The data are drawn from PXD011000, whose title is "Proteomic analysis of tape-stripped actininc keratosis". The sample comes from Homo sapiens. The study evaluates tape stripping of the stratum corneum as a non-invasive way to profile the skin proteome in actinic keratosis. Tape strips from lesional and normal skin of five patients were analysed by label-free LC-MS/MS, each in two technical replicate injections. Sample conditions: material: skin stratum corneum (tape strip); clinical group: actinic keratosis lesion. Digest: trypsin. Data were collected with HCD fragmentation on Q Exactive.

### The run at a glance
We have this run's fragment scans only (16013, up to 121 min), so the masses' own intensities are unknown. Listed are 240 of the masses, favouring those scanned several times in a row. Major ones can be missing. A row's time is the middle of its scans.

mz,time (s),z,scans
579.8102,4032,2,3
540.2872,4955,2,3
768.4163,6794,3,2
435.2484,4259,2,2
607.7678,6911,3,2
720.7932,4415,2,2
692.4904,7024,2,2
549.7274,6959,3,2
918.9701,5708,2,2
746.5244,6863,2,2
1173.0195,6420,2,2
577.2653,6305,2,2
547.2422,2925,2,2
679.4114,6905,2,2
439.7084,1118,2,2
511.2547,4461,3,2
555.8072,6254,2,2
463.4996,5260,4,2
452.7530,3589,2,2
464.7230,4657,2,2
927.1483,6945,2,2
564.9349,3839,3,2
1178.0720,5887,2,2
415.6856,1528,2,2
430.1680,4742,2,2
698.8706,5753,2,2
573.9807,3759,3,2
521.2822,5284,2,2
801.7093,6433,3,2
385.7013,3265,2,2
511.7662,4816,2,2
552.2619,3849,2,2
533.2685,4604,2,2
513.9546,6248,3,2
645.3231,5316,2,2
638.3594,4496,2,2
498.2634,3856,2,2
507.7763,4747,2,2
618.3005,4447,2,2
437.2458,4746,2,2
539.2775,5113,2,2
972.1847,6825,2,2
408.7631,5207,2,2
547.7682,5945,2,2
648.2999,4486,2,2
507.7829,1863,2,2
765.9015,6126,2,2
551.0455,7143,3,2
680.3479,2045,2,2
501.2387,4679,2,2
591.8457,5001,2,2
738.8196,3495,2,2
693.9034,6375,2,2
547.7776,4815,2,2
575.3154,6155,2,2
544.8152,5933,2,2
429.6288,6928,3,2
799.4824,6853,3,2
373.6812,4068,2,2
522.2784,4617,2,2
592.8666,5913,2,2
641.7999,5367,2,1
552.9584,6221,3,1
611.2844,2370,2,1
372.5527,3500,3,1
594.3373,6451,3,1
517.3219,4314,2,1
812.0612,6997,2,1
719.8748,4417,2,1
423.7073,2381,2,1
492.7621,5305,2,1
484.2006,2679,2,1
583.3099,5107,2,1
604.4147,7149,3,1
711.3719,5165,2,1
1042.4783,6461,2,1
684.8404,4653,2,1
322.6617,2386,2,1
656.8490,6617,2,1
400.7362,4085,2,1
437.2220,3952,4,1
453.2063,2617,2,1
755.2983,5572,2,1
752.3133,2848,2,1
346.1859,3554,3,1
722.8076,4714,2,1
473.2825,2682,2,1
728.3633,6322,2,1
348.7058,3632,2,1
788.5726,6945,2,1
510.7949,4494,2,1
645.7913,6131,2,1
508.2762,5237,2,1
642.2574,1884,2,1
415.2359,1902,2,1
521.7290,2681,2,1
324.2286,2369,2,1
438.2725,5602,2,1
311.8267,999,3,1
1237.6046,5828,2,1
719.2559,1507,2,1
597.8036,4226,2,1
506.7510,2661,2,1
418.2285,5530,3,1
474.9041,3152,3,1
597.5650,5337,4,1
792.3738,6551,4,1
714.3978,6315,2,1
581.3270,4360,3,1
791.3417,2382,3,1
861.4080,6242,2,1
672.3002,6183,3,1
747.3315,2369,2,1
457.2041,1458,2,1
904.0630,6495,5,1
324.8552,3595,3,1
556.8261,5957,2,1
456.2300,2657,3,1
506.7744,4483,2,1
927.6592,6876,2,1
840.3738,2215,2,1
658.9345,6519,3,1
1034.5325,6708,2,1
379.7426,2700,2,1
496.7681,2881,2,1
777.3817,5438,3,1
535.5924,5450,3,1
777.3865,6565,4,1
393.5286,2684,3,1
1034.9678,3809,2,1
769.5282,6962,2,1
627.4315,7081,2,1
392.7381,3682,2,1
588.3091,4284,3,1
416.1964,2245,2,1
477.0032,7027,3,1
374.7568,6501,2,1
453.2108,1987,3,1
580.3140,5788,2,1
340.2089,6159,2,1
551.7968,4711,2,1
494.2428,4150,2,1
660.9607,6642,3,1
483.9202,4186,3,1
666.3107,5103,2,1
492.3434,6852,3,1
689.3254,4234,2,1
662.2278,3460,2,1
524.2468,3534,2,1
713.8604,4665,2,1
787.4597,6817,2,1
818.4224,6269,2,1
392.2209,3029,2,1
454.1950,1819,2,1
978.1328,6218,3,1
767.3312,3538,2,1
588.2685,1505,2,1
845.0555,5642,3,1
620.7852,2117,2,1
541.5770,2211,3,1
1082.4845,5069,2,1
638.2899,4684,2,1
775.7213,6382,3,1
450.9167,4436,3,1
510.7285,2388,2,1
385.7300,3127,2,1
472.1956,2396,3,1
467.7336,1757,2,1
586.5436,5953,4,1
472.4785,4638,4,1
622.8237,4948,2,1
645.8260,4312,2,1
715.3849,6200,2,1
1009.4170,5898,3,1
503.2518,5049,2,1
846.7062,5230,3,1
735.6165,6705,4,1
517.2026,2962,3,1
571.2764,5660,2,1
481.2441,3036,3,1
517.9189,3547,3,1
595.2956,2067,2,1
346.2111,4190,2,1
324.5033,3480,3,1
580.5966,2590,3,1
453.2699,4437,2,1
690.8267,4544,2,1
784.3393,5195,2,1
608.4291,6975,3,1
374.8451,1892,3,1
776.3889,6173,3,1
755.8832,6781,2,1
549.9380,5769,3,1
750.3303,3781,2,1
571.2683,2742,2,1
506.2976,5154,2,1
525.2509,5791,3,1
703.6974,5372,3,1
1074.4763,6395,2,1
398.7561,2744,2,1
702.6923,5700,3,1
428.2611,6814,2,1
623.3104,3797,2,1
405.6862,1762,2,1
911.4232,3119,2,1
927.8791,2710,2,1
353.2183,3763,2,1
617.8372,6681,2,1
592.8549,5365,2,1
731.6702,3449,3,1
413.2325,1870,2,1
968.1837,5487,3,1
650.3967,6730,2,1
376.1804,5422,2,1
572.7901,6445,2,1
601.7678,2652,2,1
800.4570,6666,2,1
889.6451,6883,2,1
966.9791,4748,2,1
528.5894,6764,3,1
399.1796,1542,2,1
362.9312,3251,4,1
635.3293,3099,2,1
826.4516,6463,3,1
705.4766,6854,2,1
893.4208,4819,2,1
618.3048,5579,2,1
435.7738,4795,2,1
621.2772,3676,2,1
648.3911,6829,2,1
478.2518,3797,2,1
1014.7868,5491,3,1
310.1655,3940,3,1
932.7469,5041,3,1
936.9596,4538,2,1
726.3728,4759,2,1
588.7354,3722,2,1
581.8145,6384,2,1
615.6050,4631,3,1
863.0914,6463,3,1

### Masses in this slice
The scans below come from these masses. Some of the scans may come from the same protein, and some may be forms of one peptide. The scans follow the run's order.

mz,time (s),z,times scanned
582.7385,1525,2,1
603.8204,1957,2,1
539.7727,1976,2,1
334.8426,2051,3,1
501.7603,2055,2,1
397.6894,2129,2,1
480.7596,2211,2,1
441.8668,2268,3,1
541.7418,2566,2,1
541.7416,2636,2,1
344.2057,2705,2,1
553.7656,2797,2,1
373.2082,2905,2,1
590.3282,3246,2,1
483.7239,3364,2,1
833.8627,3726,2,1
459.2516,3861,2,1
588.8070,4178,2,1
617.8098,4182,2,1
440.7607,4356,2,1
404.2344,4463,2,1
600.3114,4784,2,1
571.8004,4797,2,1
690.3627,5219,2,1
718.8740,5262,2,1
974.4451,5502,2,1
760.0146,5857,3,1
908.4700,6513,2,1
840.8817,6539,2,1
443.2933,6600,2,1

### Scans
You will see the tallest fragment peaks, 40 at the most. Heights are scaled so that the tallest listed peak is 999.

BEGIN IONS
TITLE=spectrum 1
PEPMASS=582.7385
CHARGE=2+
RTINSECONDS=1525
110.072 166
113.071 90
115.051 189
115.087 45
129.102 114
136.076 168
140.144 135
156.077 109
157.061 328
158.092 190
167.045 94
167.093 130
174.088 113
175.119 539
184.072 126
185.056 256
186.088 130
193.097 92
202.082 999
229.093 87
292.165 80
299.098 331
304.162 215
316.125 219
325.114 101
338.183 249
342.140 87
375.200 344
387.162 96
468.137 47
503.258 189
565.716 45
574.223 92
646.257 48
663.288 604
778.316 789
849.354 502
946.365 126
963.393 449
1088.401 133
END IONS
Assignment: SNNADC[Carbamidomethyl]QAER (0.99)
Fragment ions: y1-NH3 = 158.092 | a2 = 174.088 | y1 = 175.119 | b2-H2O = 184.072 | b2-NH3 = 185.056 | internal NA = 186.088 | b2 = 202.082 | internal NN = 229.093 | b3-NH3 = 299.098 | y2 = 304.162 | b3 = 316.125 | y3 = 375.200 | b4 = 387.162 | y4 = 503.258 | precursor-NH3 2+ = 574.223 | y5-NH3 = 646.257 | y5 = 663.288 | y6 = 778.316 | y7 = 849.354 | y8-NH3 = 946.365 | y8 = 963.393

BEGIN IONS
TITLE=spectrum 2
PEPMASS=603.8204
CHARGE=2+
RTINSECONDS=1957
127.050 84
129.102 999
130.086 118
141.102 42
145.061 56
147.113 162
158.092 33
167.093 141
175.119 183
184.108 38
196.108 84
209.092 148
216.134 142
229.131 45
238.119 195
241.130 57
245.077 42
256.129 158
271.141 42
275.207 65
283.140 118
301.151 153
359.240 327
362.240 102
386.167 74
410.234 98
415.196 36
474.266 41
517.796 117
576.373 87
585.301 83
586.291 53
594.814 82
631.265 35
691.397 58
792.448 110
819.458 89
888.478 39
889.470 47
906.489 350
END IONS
Assignment: [Carbamidomethyl]-DKNTDTLSKK (0.75); else D[Carbamidomethyl]KNTDTLSKK (0.10)
Fragment ions for the leading candidate: y1-H2O = 129.102 | y1-NH3 = 130.086 | a1 = 145.061 | y1 = 147.113 | y2 = 275.207 | b2-H2O = 283.140 | b2 = 301.151 | y3 = 362.240 | b3 = 415.196 | y9 2+ = 517.796 | y5 = 576.373 | precursor-H2O 2+ = 594.814 | b5 = 631.265 | y6 = 691.397 | y7 = 792.448 | y8-H2O = 888.478 | y8-NH3 = 889.470 | y8 = 906.489

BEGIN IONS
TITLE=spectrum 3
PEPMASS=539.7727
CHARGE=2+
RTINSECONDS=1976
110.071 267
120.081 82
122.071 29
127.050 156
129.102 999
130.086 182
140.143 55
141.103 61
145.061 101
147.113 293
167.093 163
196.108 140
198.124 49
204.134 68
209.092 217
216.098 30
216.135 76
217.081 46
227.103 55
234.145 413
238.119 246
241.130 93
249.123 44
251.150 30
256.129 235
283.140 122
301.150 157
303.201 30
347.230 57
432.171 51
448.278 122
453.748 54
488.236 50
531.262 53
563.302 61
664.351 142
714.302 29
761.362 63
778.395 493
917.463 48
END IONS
Assignment: [Carbamidomethyl]-DKNTDTLSK (0.90)
Fragment ions: y1-H2O = 129.102 | y1-NH3 = 130.086 | a1 = 145.061 | y1 = 147.113 | internal NT = 216.098 | y2-H2O = 216.135 | internal TD = 217.081 | y2 = 234.145 | b2-H2O = 283.140 | b2 = 301.150 | y3 = 347.230 | internal NTDT = 432.171 | y4 = 448.278 | y8 2+ = 453.748 | precursor-NH3 2+ = 531.262 | y5 = 563.302 | y6 = 664.351 | b6-H2O = 714.302 | y7-NH3 = 761.362 | y7 = 778.395

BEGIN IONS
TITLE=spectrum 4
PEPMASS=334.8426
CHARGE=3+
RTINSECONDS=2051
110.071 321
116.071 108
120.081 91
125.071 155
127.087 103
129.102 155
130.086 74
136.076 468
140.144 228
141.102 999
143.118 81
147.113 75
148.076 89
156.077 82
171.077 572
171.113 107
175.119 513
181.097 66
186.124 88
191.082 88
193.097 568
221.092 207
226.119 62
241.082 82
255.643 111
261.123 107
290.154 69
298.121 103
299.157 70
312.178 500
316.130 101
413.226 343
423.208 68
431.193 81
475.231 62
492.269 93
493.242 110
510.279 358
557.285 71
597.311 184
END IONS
Assignment: [Carbamidomethyl]-KGYSPTHR (0.45); else K[Carbamidomethyl]GYSPTHR (0.05); else something else (0.50)
Fragment ions for the leading candidate: H immonium = 110.071 | Y immonium = 136.076 | y1 = 175.119 | b1 = 186.124 | internal GY-CO = 193.097 | internal GY = 221.092 | b2-NH3 = 226.119 | y4 2+ = 255.643 | y5-H2O 2+ = 290.154 | y5 2+ = 299.157 | y2 = 312.178 | y3 = 413.226 | b4-H2O = 475.231 | y4-H2O = 492.269 | b4 = 493.242 | y4 = 510.279 | y5 = 597.311

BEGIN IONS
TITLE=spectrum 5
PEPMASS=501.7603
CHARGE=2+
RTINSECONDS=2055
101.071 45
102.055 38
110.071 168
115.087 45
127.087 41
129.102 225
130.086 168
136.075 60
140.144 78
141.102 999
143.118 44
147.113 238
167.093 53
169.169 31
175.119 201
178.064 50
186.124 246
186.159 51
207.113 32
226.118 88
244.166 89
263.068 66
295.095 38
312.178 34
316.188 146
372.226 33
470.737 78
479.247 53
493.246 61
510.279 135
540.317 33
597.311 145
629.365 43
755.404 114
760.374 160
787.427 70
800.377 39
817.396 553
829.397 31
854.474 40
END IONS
Assignment: [Carbamidomethyl]-KGYSPTHR (0.85); else K[Carbamidomethyl]GYSPTHR (0.05)
Fragment ions for the leading candidate: H immonium = 110.071 | Y immonium = 136.075 | y1 = 175.119 | b1 = 186.124 | b2-NH3 = 226.118 | y2 = 312.178 | b4 = 493.246 | y4 = 510.279 | y5 = 597.311 | y6 = 760.374 | y7-NH3 = 800.377 | y7 = 817.396

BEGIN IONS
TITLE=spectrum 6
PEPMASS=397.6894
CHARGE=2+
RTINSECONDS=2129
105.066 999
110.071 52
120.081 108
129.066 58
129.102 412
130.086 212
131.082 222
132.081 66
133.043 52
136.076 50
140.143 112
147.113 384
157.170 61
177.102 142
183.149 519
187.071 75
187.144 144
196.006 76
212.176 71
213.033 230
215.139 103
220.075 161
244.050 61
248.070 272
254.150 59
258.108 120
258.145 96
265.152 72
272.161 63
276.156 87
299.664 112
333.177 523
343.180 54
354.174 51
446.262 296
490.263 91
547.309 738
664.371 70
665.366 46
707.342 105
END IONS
Assignment: SC[Carbamidomethyl]TLGEK (0.99)
Fragment ions: y1-H2O = 129.102 | y1-NH3 = 130.086 | C(cam) immonium = 133.043 | y1 = 147.113 | internal GE = 187.071 | internal TL-CO = 187.144 | internal TL = 215.139 | a2 = 220.075 | b2 = 248.070 | internal TLG-H2O = 254.150 | y2-H2O = 258.145 | y5-H2O 2+ = 265.152 | internal TLG = 272.161 | y2 = 276.156 | y3 = 333.177 | y6 2+ = 354.174 | y4 = 446.262 | y5 = 547.309 | y6 = 707.342

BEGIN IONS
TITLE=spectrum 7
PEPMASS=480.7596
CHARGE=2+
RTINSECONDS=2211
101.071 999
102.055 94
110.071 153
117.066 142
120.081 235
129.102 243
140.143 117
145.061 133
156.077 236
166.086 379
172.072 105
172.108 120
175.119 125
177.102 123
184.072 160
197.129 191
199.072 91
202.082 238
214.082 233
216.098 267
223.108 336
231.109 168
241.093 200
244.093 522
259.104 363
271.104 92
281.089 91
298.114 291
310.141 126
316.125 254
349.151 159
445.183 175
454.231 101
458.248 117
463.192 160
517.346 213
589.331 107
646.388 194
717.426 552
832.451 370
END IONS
Assignment: [Carbamidomethyl]-ADAETLRK (0.80); else something else (0.20)
Fragment ions: a1 = 101.071 | E immonium = 102.055 | y1-H2O = 129.102 | a2 = 216.098 | b2 = 244.093 | y4 = 517.346 | y5 = 646.388 | y6 = 717.426 | y7 = 832.451

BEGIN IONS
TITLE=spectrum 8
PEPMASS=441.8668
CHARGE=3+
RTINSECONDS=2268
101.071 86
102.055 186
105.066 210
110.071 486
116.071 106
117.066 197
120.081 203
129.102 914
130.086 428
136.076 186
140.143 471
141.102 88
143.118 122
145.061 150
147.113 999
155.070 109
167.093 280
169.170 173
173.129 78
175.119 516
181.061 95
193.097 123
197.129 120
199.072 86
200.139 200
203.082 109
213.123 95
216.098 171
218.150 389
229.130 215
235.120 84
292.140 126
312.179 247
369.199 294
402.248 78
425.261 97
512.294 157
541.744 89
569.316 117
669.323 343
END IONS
Assignment: SGPH[Carbamidomethyl]C[Carbamidomethyl]SESIHR (0.45); else SGPHC[Carbamidomethyl]SE[Carbamidomethyl]SIHR (0.25); else something else (0.30)
Fragment ions for the leading candidate: E immonium = 102.055 | H immonium = 110.071 | a2 = 117.066 | b2 = 145.061 | y1 = 175.119 | y2 = 312.179 | y3 = 425.261 | y4 = 512.294 | y8 2+ = 541.744

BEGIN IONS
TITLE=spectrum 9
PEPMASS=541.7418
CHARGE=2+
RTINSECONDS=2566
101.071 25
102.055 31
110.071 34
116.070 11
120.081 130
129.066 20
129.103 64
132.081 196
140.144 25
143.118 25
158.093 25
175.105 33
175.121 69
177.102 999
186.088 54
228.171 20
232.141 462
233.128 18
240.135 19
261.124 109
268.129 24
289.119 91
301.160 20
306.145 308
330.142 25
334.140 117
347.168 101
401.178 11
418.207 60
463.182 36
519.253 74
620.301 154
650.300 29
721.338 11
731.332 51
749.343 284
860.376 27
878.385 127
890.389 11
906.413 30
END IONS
Assignment: [Carbamidomethyl]-FEETTADGR (0.90)
Fragment ions: E immonium = 102.055 | F immonium = 120.081 | y1-NH3 = 158.093 | y1 = 175.121 | a1 = 177.102 | y2 = 232.141 | a2 = 306.145 | y3-NH3 = 330.142 | b2 = 334.140 | y3 = 347.168 | y4-NH3 = 401.178 | y4 = 418.207 | b3 = 463.182 | y5 = 519.253 | y6 = 620.301 | y7-H2O = 731.332 | y7 = 749.343 | y8-H2O = 860.376 | y8 = 878.385

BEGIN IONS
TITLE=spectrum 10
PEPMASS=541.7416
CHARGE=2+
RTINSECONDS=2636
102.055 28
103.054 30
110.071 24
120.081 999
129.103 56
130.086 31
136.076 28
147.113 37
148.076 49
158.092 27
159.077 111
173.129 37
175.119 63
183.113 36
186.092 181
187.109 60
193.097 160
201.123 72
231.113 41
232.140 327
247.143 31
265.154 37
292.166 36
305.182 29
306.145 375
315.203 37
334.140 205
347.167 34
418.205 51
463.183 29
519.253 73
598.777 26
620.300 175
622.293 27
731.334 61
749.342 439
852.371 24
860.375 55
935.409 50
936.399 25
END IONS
Same precursor as scan 9. A modification may sit on another residue here, which would move the fragments between the two sites. The peaks in common include scan 9's b3, y1, y2, y3, y4, y5, y6 and y7.
Assignment: FE[Carbamidomethyl]ETTADGR (0.55); else [Carbamidomethyl]-FEETTADGR (0.35)
Fragment ions for the leading candidate: E immonium = 102.055 | F immonium = 120.081 | y1-NH3 = 158.092 | y1 = 175.119 | y2 = 232.140 | a2 = 306.145 | b2 = 334.140 | y3 = 347.167 | y4 = 418.205 | b3 = 463.183 | y5 = 519.253 | y6 = 620.300 | y7-H2O = 731.334 | y7 = 749.342 | y8 = 935.409

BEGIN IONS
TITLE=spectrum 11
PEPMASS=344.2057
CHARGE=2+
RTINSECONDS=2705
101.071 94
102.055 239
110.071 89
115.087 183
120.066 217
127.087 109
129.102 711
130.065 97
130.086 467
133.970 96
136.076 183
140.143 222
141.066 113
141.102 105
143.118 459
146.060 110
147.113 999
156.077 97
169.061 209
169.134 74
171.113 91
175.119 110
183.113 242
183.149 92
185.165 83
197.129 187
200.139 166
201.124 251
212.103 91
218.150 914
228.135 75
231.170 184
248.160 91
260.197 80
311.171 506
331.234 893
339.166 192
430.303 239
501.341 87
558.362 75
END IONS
Assignment: EGAVLAK (0.99)
Fragment ions: a1 = 102.055 | y1-H2O = 129.102 | y1-NH3 = 130.086 | internal AV-CO = 143.118 | y1 = 147.113 | b2-H2O = 169.061 | internal AV = 171.113 | y2-H2O = 200.139 | y2-NH3 = 201.124 | y2 = 218.150 | internal GAV = 228.135 | y3 = 331.234 | b4-H2O = 339.166 | y4 = 430.303 | y5 = 501.341 | y6 = 558.362

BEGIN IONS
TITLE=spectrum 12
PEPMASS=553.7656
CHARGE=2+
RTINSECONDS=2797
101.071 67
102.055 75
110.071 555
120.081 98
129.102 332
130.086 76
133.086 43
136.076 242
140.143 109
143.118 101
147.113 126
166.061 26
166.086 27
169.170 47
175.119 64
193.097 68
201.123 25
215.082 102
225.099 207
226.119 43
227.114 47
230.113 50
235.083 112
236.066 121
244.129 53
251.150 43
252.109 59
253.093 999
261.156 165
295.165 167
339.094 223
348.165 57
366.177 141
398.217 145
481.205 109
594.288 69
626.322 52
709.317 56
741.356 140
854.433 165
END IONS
Assignment: DHLDIDHNK (0.99)
Fragment ions: H immonium = 110.071 | y1-H2O = 129.102 | y1-NH3 = 130.086 | y1 = 147.113 | a2 = 225.099 | b2-H2O = 235.083 | y2-NH3 = 244.129 | internal HL = 251.150 | internal HN = 252.109 | b2 = 253.093 | y2 = 261.156 | b3-H2O = 348.165 | b3 = 366.177 | y3 = 398.217 | b4 = 481.205 | b5 = 594.288 | y5 = 626.322 | b6 = 709.317 | y6 = 741.356 | y7 = 854.433

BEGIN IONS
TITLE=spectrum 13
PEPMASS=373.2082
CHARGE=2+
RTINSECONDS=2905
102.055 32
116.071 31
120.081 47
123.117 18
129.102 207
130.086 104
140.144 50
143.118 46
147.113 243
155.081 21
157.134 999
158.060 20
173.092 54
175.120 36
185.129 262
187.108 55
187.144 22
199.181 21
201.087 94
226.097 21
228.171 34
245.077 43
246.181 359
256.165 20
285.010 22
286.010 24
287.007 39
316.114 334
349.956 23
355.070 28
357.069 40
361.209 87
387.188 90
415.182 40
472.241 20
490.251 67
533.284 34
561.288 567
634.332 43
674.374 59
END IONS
Assignment: ALAEDVK (0.99)
Fragment ions: E immonium = 102.055 | y1-H2O = 129.102 | y1-NH3 = 130.086 | y1 = 147.113 | a2 = 157.134 | internal AE-CO = 173.092 | b2 = 185.129 | internal AE = 201.087 | a3 = 228.171 | internal ED = 245.077 | y2 = 246.181 | b3 = 256.165 | internal AED = 316.114 | y3 = 361.209 | internal AEDV = 415.182 | y4-H2O = 472.241 | y4 = 490.251 | y5 = 561.288 | y6 = 674.374

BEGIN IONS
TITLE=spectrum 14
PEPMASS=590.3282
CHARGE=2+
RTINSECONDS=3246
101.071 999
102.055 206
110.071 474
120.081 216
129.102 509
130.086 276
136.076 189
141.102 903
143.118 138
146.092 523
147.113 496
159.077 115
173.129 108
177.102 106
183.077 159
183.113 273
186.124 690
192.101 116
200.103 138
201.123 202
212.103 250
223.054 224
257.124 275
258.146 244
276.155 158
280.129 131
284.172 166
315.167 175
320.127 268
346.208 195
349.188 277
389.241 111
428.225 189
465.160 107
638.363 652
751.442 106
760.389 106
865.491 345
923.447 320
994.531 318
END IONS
Assignment: [Carbamidomethyl]-KENLPISGHK (0.85); else something else (0.15)
Fragment ions: E immonium = 102.055 | H immonium = 110.071 | y1-H2O = 129.102 | y1-NH3 = 130.086 | y1 = 147.113 | b1 = 186.124 | internal ISG = 258.146 | y2 = 284.172 | b2 = 315.167 | y4 = 428.225 | y6 = 638.363 | y7 = 751.442 | y8 = 865.491 | y9 = 994.531

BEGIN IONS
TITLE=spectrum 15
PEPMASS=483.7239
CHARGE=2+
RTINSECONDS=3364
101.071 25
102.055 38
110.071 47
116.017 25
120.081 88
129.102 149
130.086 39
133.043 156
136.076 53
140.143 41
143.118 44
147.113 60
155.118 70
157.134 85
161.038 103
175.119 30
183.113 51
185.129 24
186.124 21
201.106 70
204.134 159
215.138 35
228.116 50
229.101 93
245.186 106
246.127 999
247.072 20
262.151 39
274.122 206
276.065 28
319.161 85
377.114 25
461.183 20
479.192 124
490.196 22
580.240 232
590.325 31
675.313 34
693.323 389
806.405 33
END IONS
Assignment: C[Carbamidomethyl]IITC[Carbamidomethyl]DGK (0.99)
Fragment ions: y1-H2O = 129.102 | y1-NH3 = 130.086 | a1 = 133.043 | y1 = 147.113 | y2-H2O = 186.124 | y2 = 204.134 | internal IT = 215.138 | a2 = 246.127 | b2 = 274.122 | internal C[Carbamidomethyl]D = 276.065 | y3 = 319.161 | internal TC[Carbamidomethyl]D = 377.114 | y4-H2O = 461.183 | y4 = 479.192 | internal ITC[Carbamidomethyl]D = 490.196 | y5 = 580.240 | y6-H2O = 675.313 | y6 = 693.323 | y7 = 806.405

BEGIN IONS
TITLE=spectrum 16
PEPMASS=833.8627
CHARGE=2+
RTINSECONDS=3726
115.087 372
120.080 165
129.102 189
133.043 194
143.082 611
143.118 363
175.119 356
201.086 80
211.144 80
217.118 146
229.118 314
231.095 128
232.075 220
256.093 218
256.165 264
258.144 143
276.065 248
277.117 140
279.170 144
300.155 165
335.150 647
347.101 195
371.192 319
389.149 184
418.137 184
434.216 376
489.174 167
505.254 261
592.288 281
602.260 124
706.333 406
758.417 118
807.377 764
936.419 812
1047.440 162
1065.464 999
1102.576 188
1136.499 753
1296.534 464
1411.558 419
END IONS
Assignment: AALDC[Carbamidomethyl]AEETNSAVC[Carbamidomethyl]R (0.99)
Fragment ions: a2 = 115.087 | C(cam) immonium = 133.043 | b2 = 143.082 | y1 = 175.119 | internal AE = 201.086 | internal LD = 229.118 | internal ET = 231.095 | internal C[Carbamidomethyl]A = 232.075 | b3 = 256.165 | internal SAV = 258.144 | internal DC[Carbamidomethyl] = 276.065 | internal ALD = 300.155 | y2 = 335.150 | internal DC[Carbamidomethyl]A = 347.101 | b4 = 371.192 | internal LDC[Carbamidomethyl] = 389.149 | y3 = 434.216 | y4 = 505.254 | y5 = 592.288 | b6 = 602.260 | y6 = 706.333 | y7 = 807.377 | y8 = 936.419 | y9 = 1065.464 | y10 = 1136.499 | y11 = 1296.534 | y12 = 1411.558

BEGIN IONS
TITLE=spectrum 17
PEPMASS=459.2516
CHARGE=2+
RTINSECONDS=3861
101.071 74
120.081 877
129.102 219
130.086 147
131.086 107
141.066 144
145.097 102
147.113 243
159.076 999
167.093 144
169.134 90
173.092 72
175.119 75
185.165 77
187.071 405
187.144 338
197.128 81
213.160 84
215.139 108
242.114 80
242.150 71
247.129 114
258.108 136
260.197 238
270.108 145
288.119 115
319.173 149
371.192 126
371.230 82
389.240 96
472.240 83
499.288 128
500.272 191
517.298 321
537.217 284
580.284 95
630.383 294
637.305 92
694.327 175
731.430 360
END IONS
Assignment: DATIQELK (0.99)
Fragment ions: Q immonium = 101.071 | y1-H2O = 129.102 | y1-NH3 = 130.086 | internal AT-CO = 145.097 | y1 = 147.113 | a2 = 159.076 | internal AT = 173.092 | b2 = 187.071 | internal TI-CO = 187.144 | internal TI-H2O = 197.128 | internal TI = 215.139 | internal IQ = 242.150 | internal QE = 258.108 | y2 = 260.197 | b3-H2O = 270.108 | b3 = 288.119 | internal IQE = 371.192 | y3-H2O = 371.230 | y3 = 389.240 | internal TIQE = 472.240 | y4-H2O = 499.288 | y4-NH3 = 500.272 | y4 = 517.298 | y5 = 630.383 | y6 = 731.430

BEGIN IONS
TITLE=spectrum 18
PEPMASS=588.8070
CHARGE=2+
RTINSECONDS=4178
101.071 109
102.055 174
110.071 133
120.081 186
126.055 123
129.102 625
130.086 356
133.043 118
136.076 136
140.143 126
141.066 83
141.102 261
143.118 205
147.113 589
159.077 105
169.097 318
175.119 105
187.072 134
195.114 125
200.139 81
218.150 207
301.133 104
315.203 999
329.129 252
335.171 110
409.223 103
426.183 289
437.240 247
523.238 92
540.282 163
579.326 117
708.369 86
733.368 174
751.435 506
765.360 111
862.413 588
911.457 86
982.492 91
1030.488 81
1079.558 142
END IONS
Assignment: PPAC[Carbamidomethyl]PPLEPAK (0.99)
Fragment ions: E immonium = 102.055 | y1-H2O = 129.102 | y1-NH3 = 130.086 | C(cam) immonium = 133.043 | internal PA-CO = 141.102 | y1 = 147.113 | internal PA = 169.097 | b2 = 195.114 | y2-H2O = 200.139 | y2 = 218.150 | y3 = 315.203 | internal PAC[Carbamidomethyl] = 329.129 | b4 = 426.183 | internal PPLE = 437.240 | b5 = 523.238 | y10 2+ = 540.282 | b7 = 733.368 | y7 = 751.435 | b8 = 862.413 | y8 = 911.457 | y9 = 982.492 | b10 = 1030.488 | y10 = 1079.558

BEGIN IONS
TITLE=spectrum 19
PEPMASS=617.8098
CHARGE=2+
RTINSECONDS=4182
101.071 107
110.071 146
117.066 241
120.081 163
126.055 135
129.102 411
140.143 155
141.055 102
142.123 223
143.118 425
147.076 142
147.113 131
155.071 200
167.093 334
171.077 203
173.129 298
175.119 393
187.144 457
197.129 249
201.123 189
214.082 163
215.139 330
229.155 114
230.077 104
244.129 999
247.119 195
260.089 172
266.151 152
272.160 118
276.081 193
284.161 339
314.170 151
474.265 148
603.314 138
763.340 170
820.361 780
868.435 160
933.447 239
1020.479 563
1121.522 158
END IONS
Assignment: ITSLGC[Carbamidomethyl]EAVER (0.99)
Fragment ions: y1 = 175.119 | a2 = 187.144 | b2-H2O = 197.129 | b2 = 215.139 | b3-H2O = 284.161 | y4 = 474.265 | y5 = 603.314 | y6 = 763.340 | y7 = 820.361 | y8 = 933.447 | y9 = 1020.479 | y10 = 1121.522

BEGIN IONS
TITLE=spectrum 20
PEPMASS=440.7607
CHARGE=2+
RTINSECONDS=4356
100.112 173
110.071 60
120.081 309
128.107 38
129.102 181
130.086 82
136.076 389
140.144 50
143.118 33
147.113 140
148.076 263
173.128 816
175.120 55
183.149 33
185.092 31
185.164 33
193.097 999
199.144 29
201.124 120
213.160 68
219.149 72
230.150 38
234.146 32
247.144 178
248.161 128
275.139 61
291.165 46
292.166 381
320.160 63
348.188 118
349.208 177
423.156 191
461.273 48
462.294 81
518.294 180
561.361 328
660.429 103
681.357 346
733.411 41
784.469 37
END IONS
Assignment: [Carbamidomethyl]-YVVLTTK (0.90)
Fragment ions: y1-H2O = 129.102 | y1-NH3 = 130.086 | Y immonium = 136.076 | y1 = 147.113 | internal VL-CO = 185.164 | a1 = 193.097 | internal VV = 199.144 | internal VL = 213.160 | y2-H2O = 230.150 | y2 = 248.161 | a2 = 292.166 | b2 = 320.160 | y3 = 349.208 | y4 = 462.294 | y5 = 561.361 | y6 = 660.429

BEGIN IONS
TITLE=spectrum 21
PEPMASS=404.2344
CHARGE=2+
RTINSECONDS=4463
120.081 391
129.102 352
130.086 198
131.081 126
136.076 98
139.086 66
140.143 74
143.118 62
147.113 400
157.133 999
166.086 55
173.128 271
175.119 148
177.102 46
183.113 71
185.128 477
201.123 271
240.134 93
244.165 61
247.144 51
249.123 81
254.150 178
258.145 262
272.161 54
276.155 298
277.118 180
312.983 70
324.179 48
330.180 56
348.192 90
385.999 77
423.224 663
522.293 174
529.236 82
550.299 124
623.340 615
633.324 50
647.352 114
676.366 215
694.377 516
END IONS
Assignment: LATVFEK (0.99)
Fragment ions: F immonium = 120.081 | y1-H2O = 129.102 | y1-NH3 = 130.086 | y1 = 147.113 | a2 = 157.133 | internal TV-CO = 173.128 | internal TV-H2O = 183.113 | b2 = 185.128 | internal TV = 201.123 | internal VF = 247.144 | internal FE-CO = 249.123 | internal ATV-H2O = 254.150 | y2-H2O = 258.145 | internal ATV = 272.161 | y2 = 276.155 | internal FE = 277.118 | internal TVF-H2O = 330.180 | internal TVF = 348.192 | y3 = 423.224 | y4 = 522.293 | y5 = 623.340 | y6-H2O = 676.366 | y6 = 694.377

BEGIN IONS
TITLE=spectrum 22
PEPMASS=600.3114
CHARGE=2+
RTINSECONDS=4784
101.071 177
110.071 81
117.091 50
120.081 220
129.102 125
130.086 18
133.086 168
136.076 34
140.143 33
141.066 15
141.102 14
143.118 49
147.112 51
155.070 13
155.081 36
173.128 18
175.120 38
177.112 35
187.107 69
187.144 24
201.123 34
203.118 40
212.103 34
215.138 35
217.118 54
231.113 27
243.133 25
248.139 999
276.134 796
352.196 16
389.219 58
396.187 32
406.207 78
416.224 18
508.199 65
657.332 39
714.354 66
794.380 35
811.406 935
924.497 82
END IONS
Assignment: [Carbamidomethyl]-AFIPGGPSPGSR (0.70); else something else (0.30)
Fragment ions: a1 = 101.071 | F immonium = 120.081 | internal PG = 155.081 | y1 = 175.120 | internal PGG = 212.103 | a2 = 248.139 | b2 = 276.134 | b3 = 389.219 | internal PGGPS = 396.187 | y9 2+ = 406.207 | y4 = 416.224 | y7 = 657.332 | y8 = 714.354 | y9-NH3 = 794.380 | y9 = 811.406 | y10 = 924.497

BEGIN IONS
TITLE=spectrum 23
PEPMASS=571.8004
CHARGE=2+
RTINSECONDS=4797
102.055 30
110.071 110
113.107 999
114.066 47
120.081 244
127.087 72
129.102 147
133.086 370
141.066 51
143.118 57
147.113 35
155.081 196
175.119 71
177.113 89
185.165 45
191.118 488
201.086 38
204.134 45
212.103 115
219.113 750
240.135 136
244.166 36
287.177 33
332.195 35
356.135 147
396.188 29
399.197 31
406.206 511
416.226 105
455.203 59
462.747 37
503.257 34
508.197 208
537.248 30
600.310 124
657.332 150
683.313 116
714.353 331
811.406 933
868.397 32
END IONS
Assignment: AFIPGGPSPGSR (0.99)
Fragment ions: F immonium = 120.081 | internal PG-CO = 127.087 | internal PG = 155.081 | y1 = 175.119 | a2 = 191.118 | internal PGG = 212.103 | b2 = 219.113 | b3 = 332.195 | internal PGGPS = 396.188 | y4-NH3 = 399.197 | y9 2+ = 406.206 | y4 = 416.226 | y10 2+ = 462.747 | y5 = 503.257 | y6 = 600.310 | y7 = 657.332 | y8 = 714.353 | y9 = 811.406

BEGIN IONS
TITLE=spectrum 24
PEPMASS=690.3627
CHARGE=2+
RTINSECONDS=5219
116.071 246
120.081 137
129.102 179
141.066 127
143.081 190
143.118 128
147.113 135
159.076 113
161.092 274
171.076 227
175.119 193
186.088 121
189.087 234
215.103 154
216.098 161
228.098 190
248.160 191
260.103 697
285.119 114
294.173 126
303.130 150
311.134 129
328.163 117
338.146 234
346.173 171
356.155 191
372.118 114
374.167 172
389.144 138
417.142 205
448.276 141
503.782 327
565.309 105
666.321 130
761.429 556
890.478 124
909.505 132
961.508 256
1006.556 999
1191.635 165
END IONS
Assignment: STGGAPTFNVTVTK (0.99)
Fragment ions: F immonium = 120.081 | y1-H2O = 129.102 | internal TG-H2O = 141.066 | y1 = 147.113 | internal TG = 159.076 | a2 = 161.092 | b2-H2O = 171.076 | internal GGA = 186.088 | b2 = 189.087 | internal TGG = 216.098 | b3-H2O = 228.098 | y2 = 248.160 | b4-H2O = 285.119 | b4 = 303.130 | a5 = 346.173 | b5-H2O = 356.155 | b5 = 374.167 | y4 = 448.276 | y9 2+ = 503.782 | y8 = 909.505 | y9 = 1006.556 | y12 = 1191.635

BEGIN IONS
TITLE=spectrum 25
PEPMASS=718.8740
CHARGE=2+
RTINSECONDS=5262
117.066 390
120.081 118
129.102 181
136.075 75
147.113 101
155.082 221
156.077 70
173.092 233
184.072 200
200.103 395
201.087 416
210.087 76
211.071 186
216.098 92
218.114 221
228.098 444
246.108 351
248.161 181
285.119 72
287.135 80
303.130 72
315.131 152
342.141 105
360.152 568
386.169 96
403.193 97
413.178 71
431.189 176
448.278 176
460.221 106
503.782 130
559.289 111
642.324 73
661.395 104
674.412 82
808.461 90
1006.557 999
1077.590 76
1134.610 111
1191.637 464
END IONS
Relative to scan 24, this peptide measures about 57.02 Da heavier. The peaks in common include scan 24's y1, y2, y4, y9, y9 2+ and y12. Shifted by that mass: that scan's b2 to 246.108, b4 to 360.152, b5 to 431.189.
Assignment: [Carbamidomethyl]-STGGAPTFNVTVTK (0.55); else something else (0.45)
Fragment ions: a1 = 117.066 | F immonium = 120.081 | y1-H2O = 129.102 | y1 = 147.113 | internal TGG = 216.098 | a2 = 218.114 | b2-H2O = 228.098 | b2 = 246.108 | y2 = 248.161 | b3-H2O = 285.119 | internal TGGA = 287.135 | b3 = 303.130 | b4-H2O = 342.141 | b4 = 360.152 | a5 = 403.193 | b5-H2O = 413.178 | b5 = 431.189 | y4 = 448.278 | internal PTFN = 460.221 | y9 2+ = 503.782 | internal PTFNV = 559.289 | y7 = 808.461 | y9 = 1006.557 | y10 = 1077.590 | y11 = 1134.610 | y12 = 1191.637

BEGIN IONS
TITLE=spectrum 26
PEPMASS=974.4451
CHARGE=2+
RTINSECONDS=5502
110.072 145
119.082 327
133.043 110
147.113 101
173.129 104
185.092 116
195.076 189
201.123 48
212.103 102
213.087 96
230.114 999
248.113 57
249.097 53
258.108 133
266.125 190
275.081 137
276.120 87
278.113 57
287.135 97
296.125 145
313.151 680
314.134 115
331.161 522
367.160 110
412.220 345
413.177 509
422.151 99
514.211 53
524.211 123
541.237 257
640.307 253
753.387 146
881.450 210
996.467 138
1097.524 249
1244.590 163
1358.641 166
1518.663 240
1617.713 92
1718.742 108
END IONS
Assignment: TQTVC[Carbamidomethyl]NFTDGALVQHQE (0.99)
Fragment ions: H immonium = 110.072 | C(cam) immonium = 133.043 | internal TV-CO = 173.129 | internal TV = 201.123 | b2-H2O = 212.103 | b2-NH3 = 213.087 | b2 = 230.114 | y2-H2O = 258.108 | internal QH = 266.125 | internal C[Carbamidomethyl]N = 275.081 | y2 = 276.120 | b3-H2O = 313.151 | b3-NH3 = 314.134 | b3 = 331.161 | b4-H2O = 412.220 | y3 = 413.177 | internal C[Carbamidomethyl]NF = 422.151 | y4-NH3 = 524.211 | y4 = 541.237 | y5 = 640.307 | y6 = 753.387 | y8 = 881.450 | y9 = 996.467 | y10 = 1097.524 | y11 = 1244.590 | y12 = 1358.641 | y13 = 1518.663 | y14 = 1617.713

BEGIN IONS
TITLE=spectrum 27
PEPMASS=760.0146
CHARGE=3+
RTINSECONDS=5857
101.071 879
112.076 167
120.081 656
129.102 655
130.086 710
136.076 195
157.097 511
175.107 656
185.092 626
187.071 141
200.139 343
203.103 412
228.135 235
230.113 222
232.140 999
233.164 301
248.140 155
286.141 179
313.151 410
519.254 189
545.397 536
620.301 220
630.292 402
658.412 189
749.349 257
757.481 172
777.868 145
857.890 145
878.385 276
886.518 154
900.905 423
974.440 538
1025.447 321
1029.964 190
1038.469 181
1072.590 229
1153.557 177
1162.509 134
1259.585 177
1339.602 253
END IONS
Compared with scan 9, this peptide measures about 1195.55 Da heavier. Recurring here: that scan's y2, y5, y6, y7 and y8.
Assignment: TTQFSC[Carbamidomethyl]TLGEKFEETTADGR (0.99)
Fragment ions: Q immonium = 101.071 | F immonium = 120.081 | a2 = 175.107 | b2-H2O = 185.092 | internal GE = 187.071 | b2 = 203.103 | internal TQ = 230.113 | y2 = 232.140 | b3-H2O = 313.151 | y5 = 519.254 | y6 = 620.301 | y7 = 749.349 | y8 = 878.385 | y16 2+ = 900.905 | y17 2+ = 974.440 | y9 = 1025.447 | y18-NH3 2+ = 1029.964 | y18 2+ = 1038.469 | y10 = 1153.557 | y12 = 1339.602

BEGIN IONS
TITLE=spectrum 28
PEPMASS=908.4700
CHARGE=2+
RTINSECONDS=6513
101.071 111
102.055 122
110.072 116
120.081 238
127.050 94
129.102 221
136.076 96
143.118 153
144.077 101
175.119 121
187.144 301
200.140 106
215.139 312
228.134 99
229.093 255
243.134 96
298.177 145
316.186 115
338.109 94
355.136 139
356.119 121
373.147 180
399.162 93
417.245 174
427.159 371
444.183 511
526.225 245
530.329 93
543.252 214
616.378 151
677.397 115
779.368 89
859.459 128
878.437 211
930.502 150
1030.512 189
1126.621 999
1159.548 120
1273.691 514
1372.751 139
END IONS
Assignment: [Carbamidomethyl]-NGSGAVFPVAGADVQTLR (0.60); else something else (0.40)
Fragment ions: Q immonium = 101.071 | F immonium = 120.081 | a1 = 144.077 | y1 = 175.119 | internal TL-CO = 187.144 | internal VQ-CO = 200.140 | internal TL = 215.139 | internal VQ = 228.134 | b2 = 229.093 | b4-H2O = 355.136 | b4-NH3 = 356.119 | b4 = 373.147 | b5-NH3 = 427.159 | b5 = 444.183 | b6-NH3 = 526.225 | b6 = 543.252 | y5 = 616.378 | y8 = 859.459 | y9 = 930.502 | y11 = 1126.621 | y12 = 1273.691 | y13 = 1372.751

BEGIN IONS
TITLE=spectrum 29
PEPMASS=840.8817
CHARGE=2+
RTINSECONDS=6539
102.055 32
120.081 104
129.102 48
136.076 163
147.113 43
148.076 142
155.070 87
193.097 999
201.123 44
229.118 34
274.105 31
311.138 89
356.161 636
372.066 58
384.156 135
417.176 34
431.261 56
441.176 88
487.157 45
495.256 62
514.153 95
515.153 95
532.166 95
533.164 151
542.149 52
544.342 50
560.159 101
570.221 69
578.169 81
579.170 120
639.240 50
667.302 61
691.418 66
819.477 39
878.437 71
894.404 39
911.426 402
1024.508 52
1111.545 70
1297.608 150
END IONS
Assignment: [Carbamidomethyl]-YYGESLPFGDNSFK (0.70); else something else (0.30)
Fragment ions: E immonium = 102.055 | F immonium = 120.081 | y1-H2O = 129.102 | Y immonium = 136.076 | y1 = 147.113 | a1 = 193.097 | internal SL = 201.123 | internal GES = 274.105 | a2 = 356.161 | b2 = 384.156 | internal PFGD = 417.176 | b3 = 441.176 | y4 = 495.256 | b4 = 570.221 | b5-H2O = 639.240 | y6 = 667.302 | y8-NH3 = 894.404 | y8 = 911.426 | y9 = 1024.508 | y10 = 1111.545 | y12 = 1297.608

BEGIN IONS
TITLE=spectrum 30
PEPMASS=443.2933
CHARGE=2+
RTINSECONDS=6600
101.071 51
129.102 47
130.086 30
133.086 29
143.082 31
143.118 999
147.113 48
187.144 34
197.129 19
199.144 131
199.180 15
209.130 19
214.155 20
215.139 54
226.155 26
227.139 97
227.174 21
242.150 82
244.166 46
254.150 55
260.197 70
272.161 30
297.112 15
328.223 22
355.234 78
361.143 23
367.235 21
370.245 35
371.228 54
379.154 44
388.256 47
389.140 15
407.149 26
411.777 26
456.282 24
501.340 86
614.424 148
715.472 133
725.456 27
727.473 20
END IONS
Assignment: [Carbamidomethyl]-LTLLQLK (0.85); else something else (0.15)
Fragment ions: Q immonium = 101.071 | y1-H2O = 129.102 | y1-NH3 = 130.086 | a1 = 143.118 | y1 = 147.113 | internal TL-CO = 187.144 | internal TL-H2O = 197.129 | internal LL-CO = 199.180 | internal LQ-CO = 214.155 | internal TL = 215.139 | internal LL = 227.174 | internal LQ = 242.150 | a2 = 244.166 | b2-H2O = 254.150 | y2 = 260.197 | b2 = 272.161 | internal TLL = 328.223 | internal LLQ = 355.234 | b3-H2O = 367.235 | y3-H2O = 370.245 | y3-NH3 = 371.228 | y3 = 388.256 | internal TLLQ = 456.282 | y4 = 501.340 | y5 = 614.424 | y6 = 715.472

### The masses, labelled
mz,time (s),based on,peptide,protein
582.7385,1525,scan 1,SNNADC[Carbamidomethyl]QAER,TUFT1
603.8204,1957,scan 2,[Carbamidomethyl]-DKNTDTLSKK (site uncertain),FLG
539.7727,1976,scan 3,[Carbamidomethyl]-DKNTDTLSK,FLG
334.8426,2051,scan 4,[Carbamidomethyl]-KGYSPTHR (only a guess),"FLG, if the peptide is right"
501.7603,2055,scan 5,[Carbamidomethyl]-KGYSPTHR (site uncertain),FLG
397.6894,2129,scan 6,SC[Carbamidomethyl]TLGEK,FABP5
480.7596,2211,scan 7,[Carbamidomethyl]-ADAETLRK (uncertain),"ANXA5, if the peptide is right"
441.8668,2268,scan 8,SGPH[Carbamidomethyl]C[Carbamidomethyl]SESIHR (only a guess),"PRCP, if the peptide is right"
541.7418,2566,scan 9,[Carbamidomethyl]-FEETTADGR,FABP5
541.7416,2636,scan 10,FE[Carbamidomethyl]ETTADGR (site uncertain),FABP5
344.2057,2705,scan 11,EGAVLAK,QSOX1
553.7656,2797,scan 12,DHLDIDHNK,FLG
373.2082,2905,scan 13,ALAEDVK,QSOX1
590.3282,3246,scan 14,[Carbamidomethyl]-KENLPISGHK,FLG
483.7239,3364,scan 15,C[Carbamidomethyl]IITC[Carbamidomethyl]DGK,FABP5
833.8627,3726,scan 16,AALDC[Carbamidomethyl]AEETNSAVC[Carbamidomethyl]R,QSOX1
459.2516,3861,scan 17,DATIQELK,TUFT1
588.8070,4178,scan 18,PPAC[Carbamidomethyl]PPLEPAK,QSOX1
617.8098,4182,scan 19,ITSLGC[Carbamidomethyl]EAVER,HAL
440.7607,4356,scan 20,[Carbamidomethyl]-YVVLTTK,FUCA1
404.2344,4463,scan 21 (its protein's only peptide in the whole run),LATVFEK,S100A7A (rests on one peptide)
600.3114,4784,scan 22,[Carbamidomethyl]-AFIPGGPSPGSR (uncertain),"PLBD2, if the peptide is right"
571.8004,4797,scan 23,AFIPGGPSPGSR,PLBD2
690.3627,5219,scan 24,STGGAPTFNVTVTK,PFN1
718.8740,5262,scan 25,[Carbamidomethyl]-STGGAPTFNVTVTK (uncertain),"PFN1, if the peptide is right"
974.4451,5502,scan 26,TQTVC[Carbamidomethyl]NFTDGALVQHQE,FABP5 (or a close relative)
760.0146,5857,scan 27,TTQFSC[Carbamidomethyl]TLGEKFEETTADGR,FABP5
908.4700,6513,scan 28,[Carbamidomethyl]-NGSGAVFPVAGADVQTLR (uncertain),"QSOX1, if the peptide is right"
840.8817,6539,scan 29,[Carbamidomethyl]-YYGESLPFGDNSFK (uncertain),"PRCP, if the peptide is right"
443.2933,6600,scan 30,[Carbamidomethyl]-LTLLQLK,PLBD2

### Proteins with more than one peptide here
- Scans 1 and 17: 2 peptides of Tuftelin (TUFT1, Q9NNX1). These scans cover residues 262-271 and 320-327 of its 390 residues.
- Scans 2, 3, 5, 12 and 14: 5 peptides of Filaggrin (FLG, P20930). These scans cover residues 22-31, 59-67, 91-100 and 162-169 of its 4061 residues. Scan 4 may belong here too.
- Scans 6, 9, 10, 15, 26 and 27: 5 peptides of Fatty acid-binding protein 5 (FABP5, Q01469). These scans cover residues 43-50, 62-81 and 83-99 of its 135 residues. 1 of the peptides could also come from a close relative.
- Scans 11, 13, 16 and 18: 4 peptides of Sulfhydryl oxidase 1 (QSOX1, O00391). These scans cover residues 82-88, 97-111, 162-172 and 380-386 of its 747 residues. Scan 28 may belong here too.
- Scans 23 and 30: 2 peptides of Putative phospholipase B-like 2 (PLBD2, Q8NHP8). These scans cover residues 184-190 and 385-396 of its 589 residues. Scan 22 may belong here too.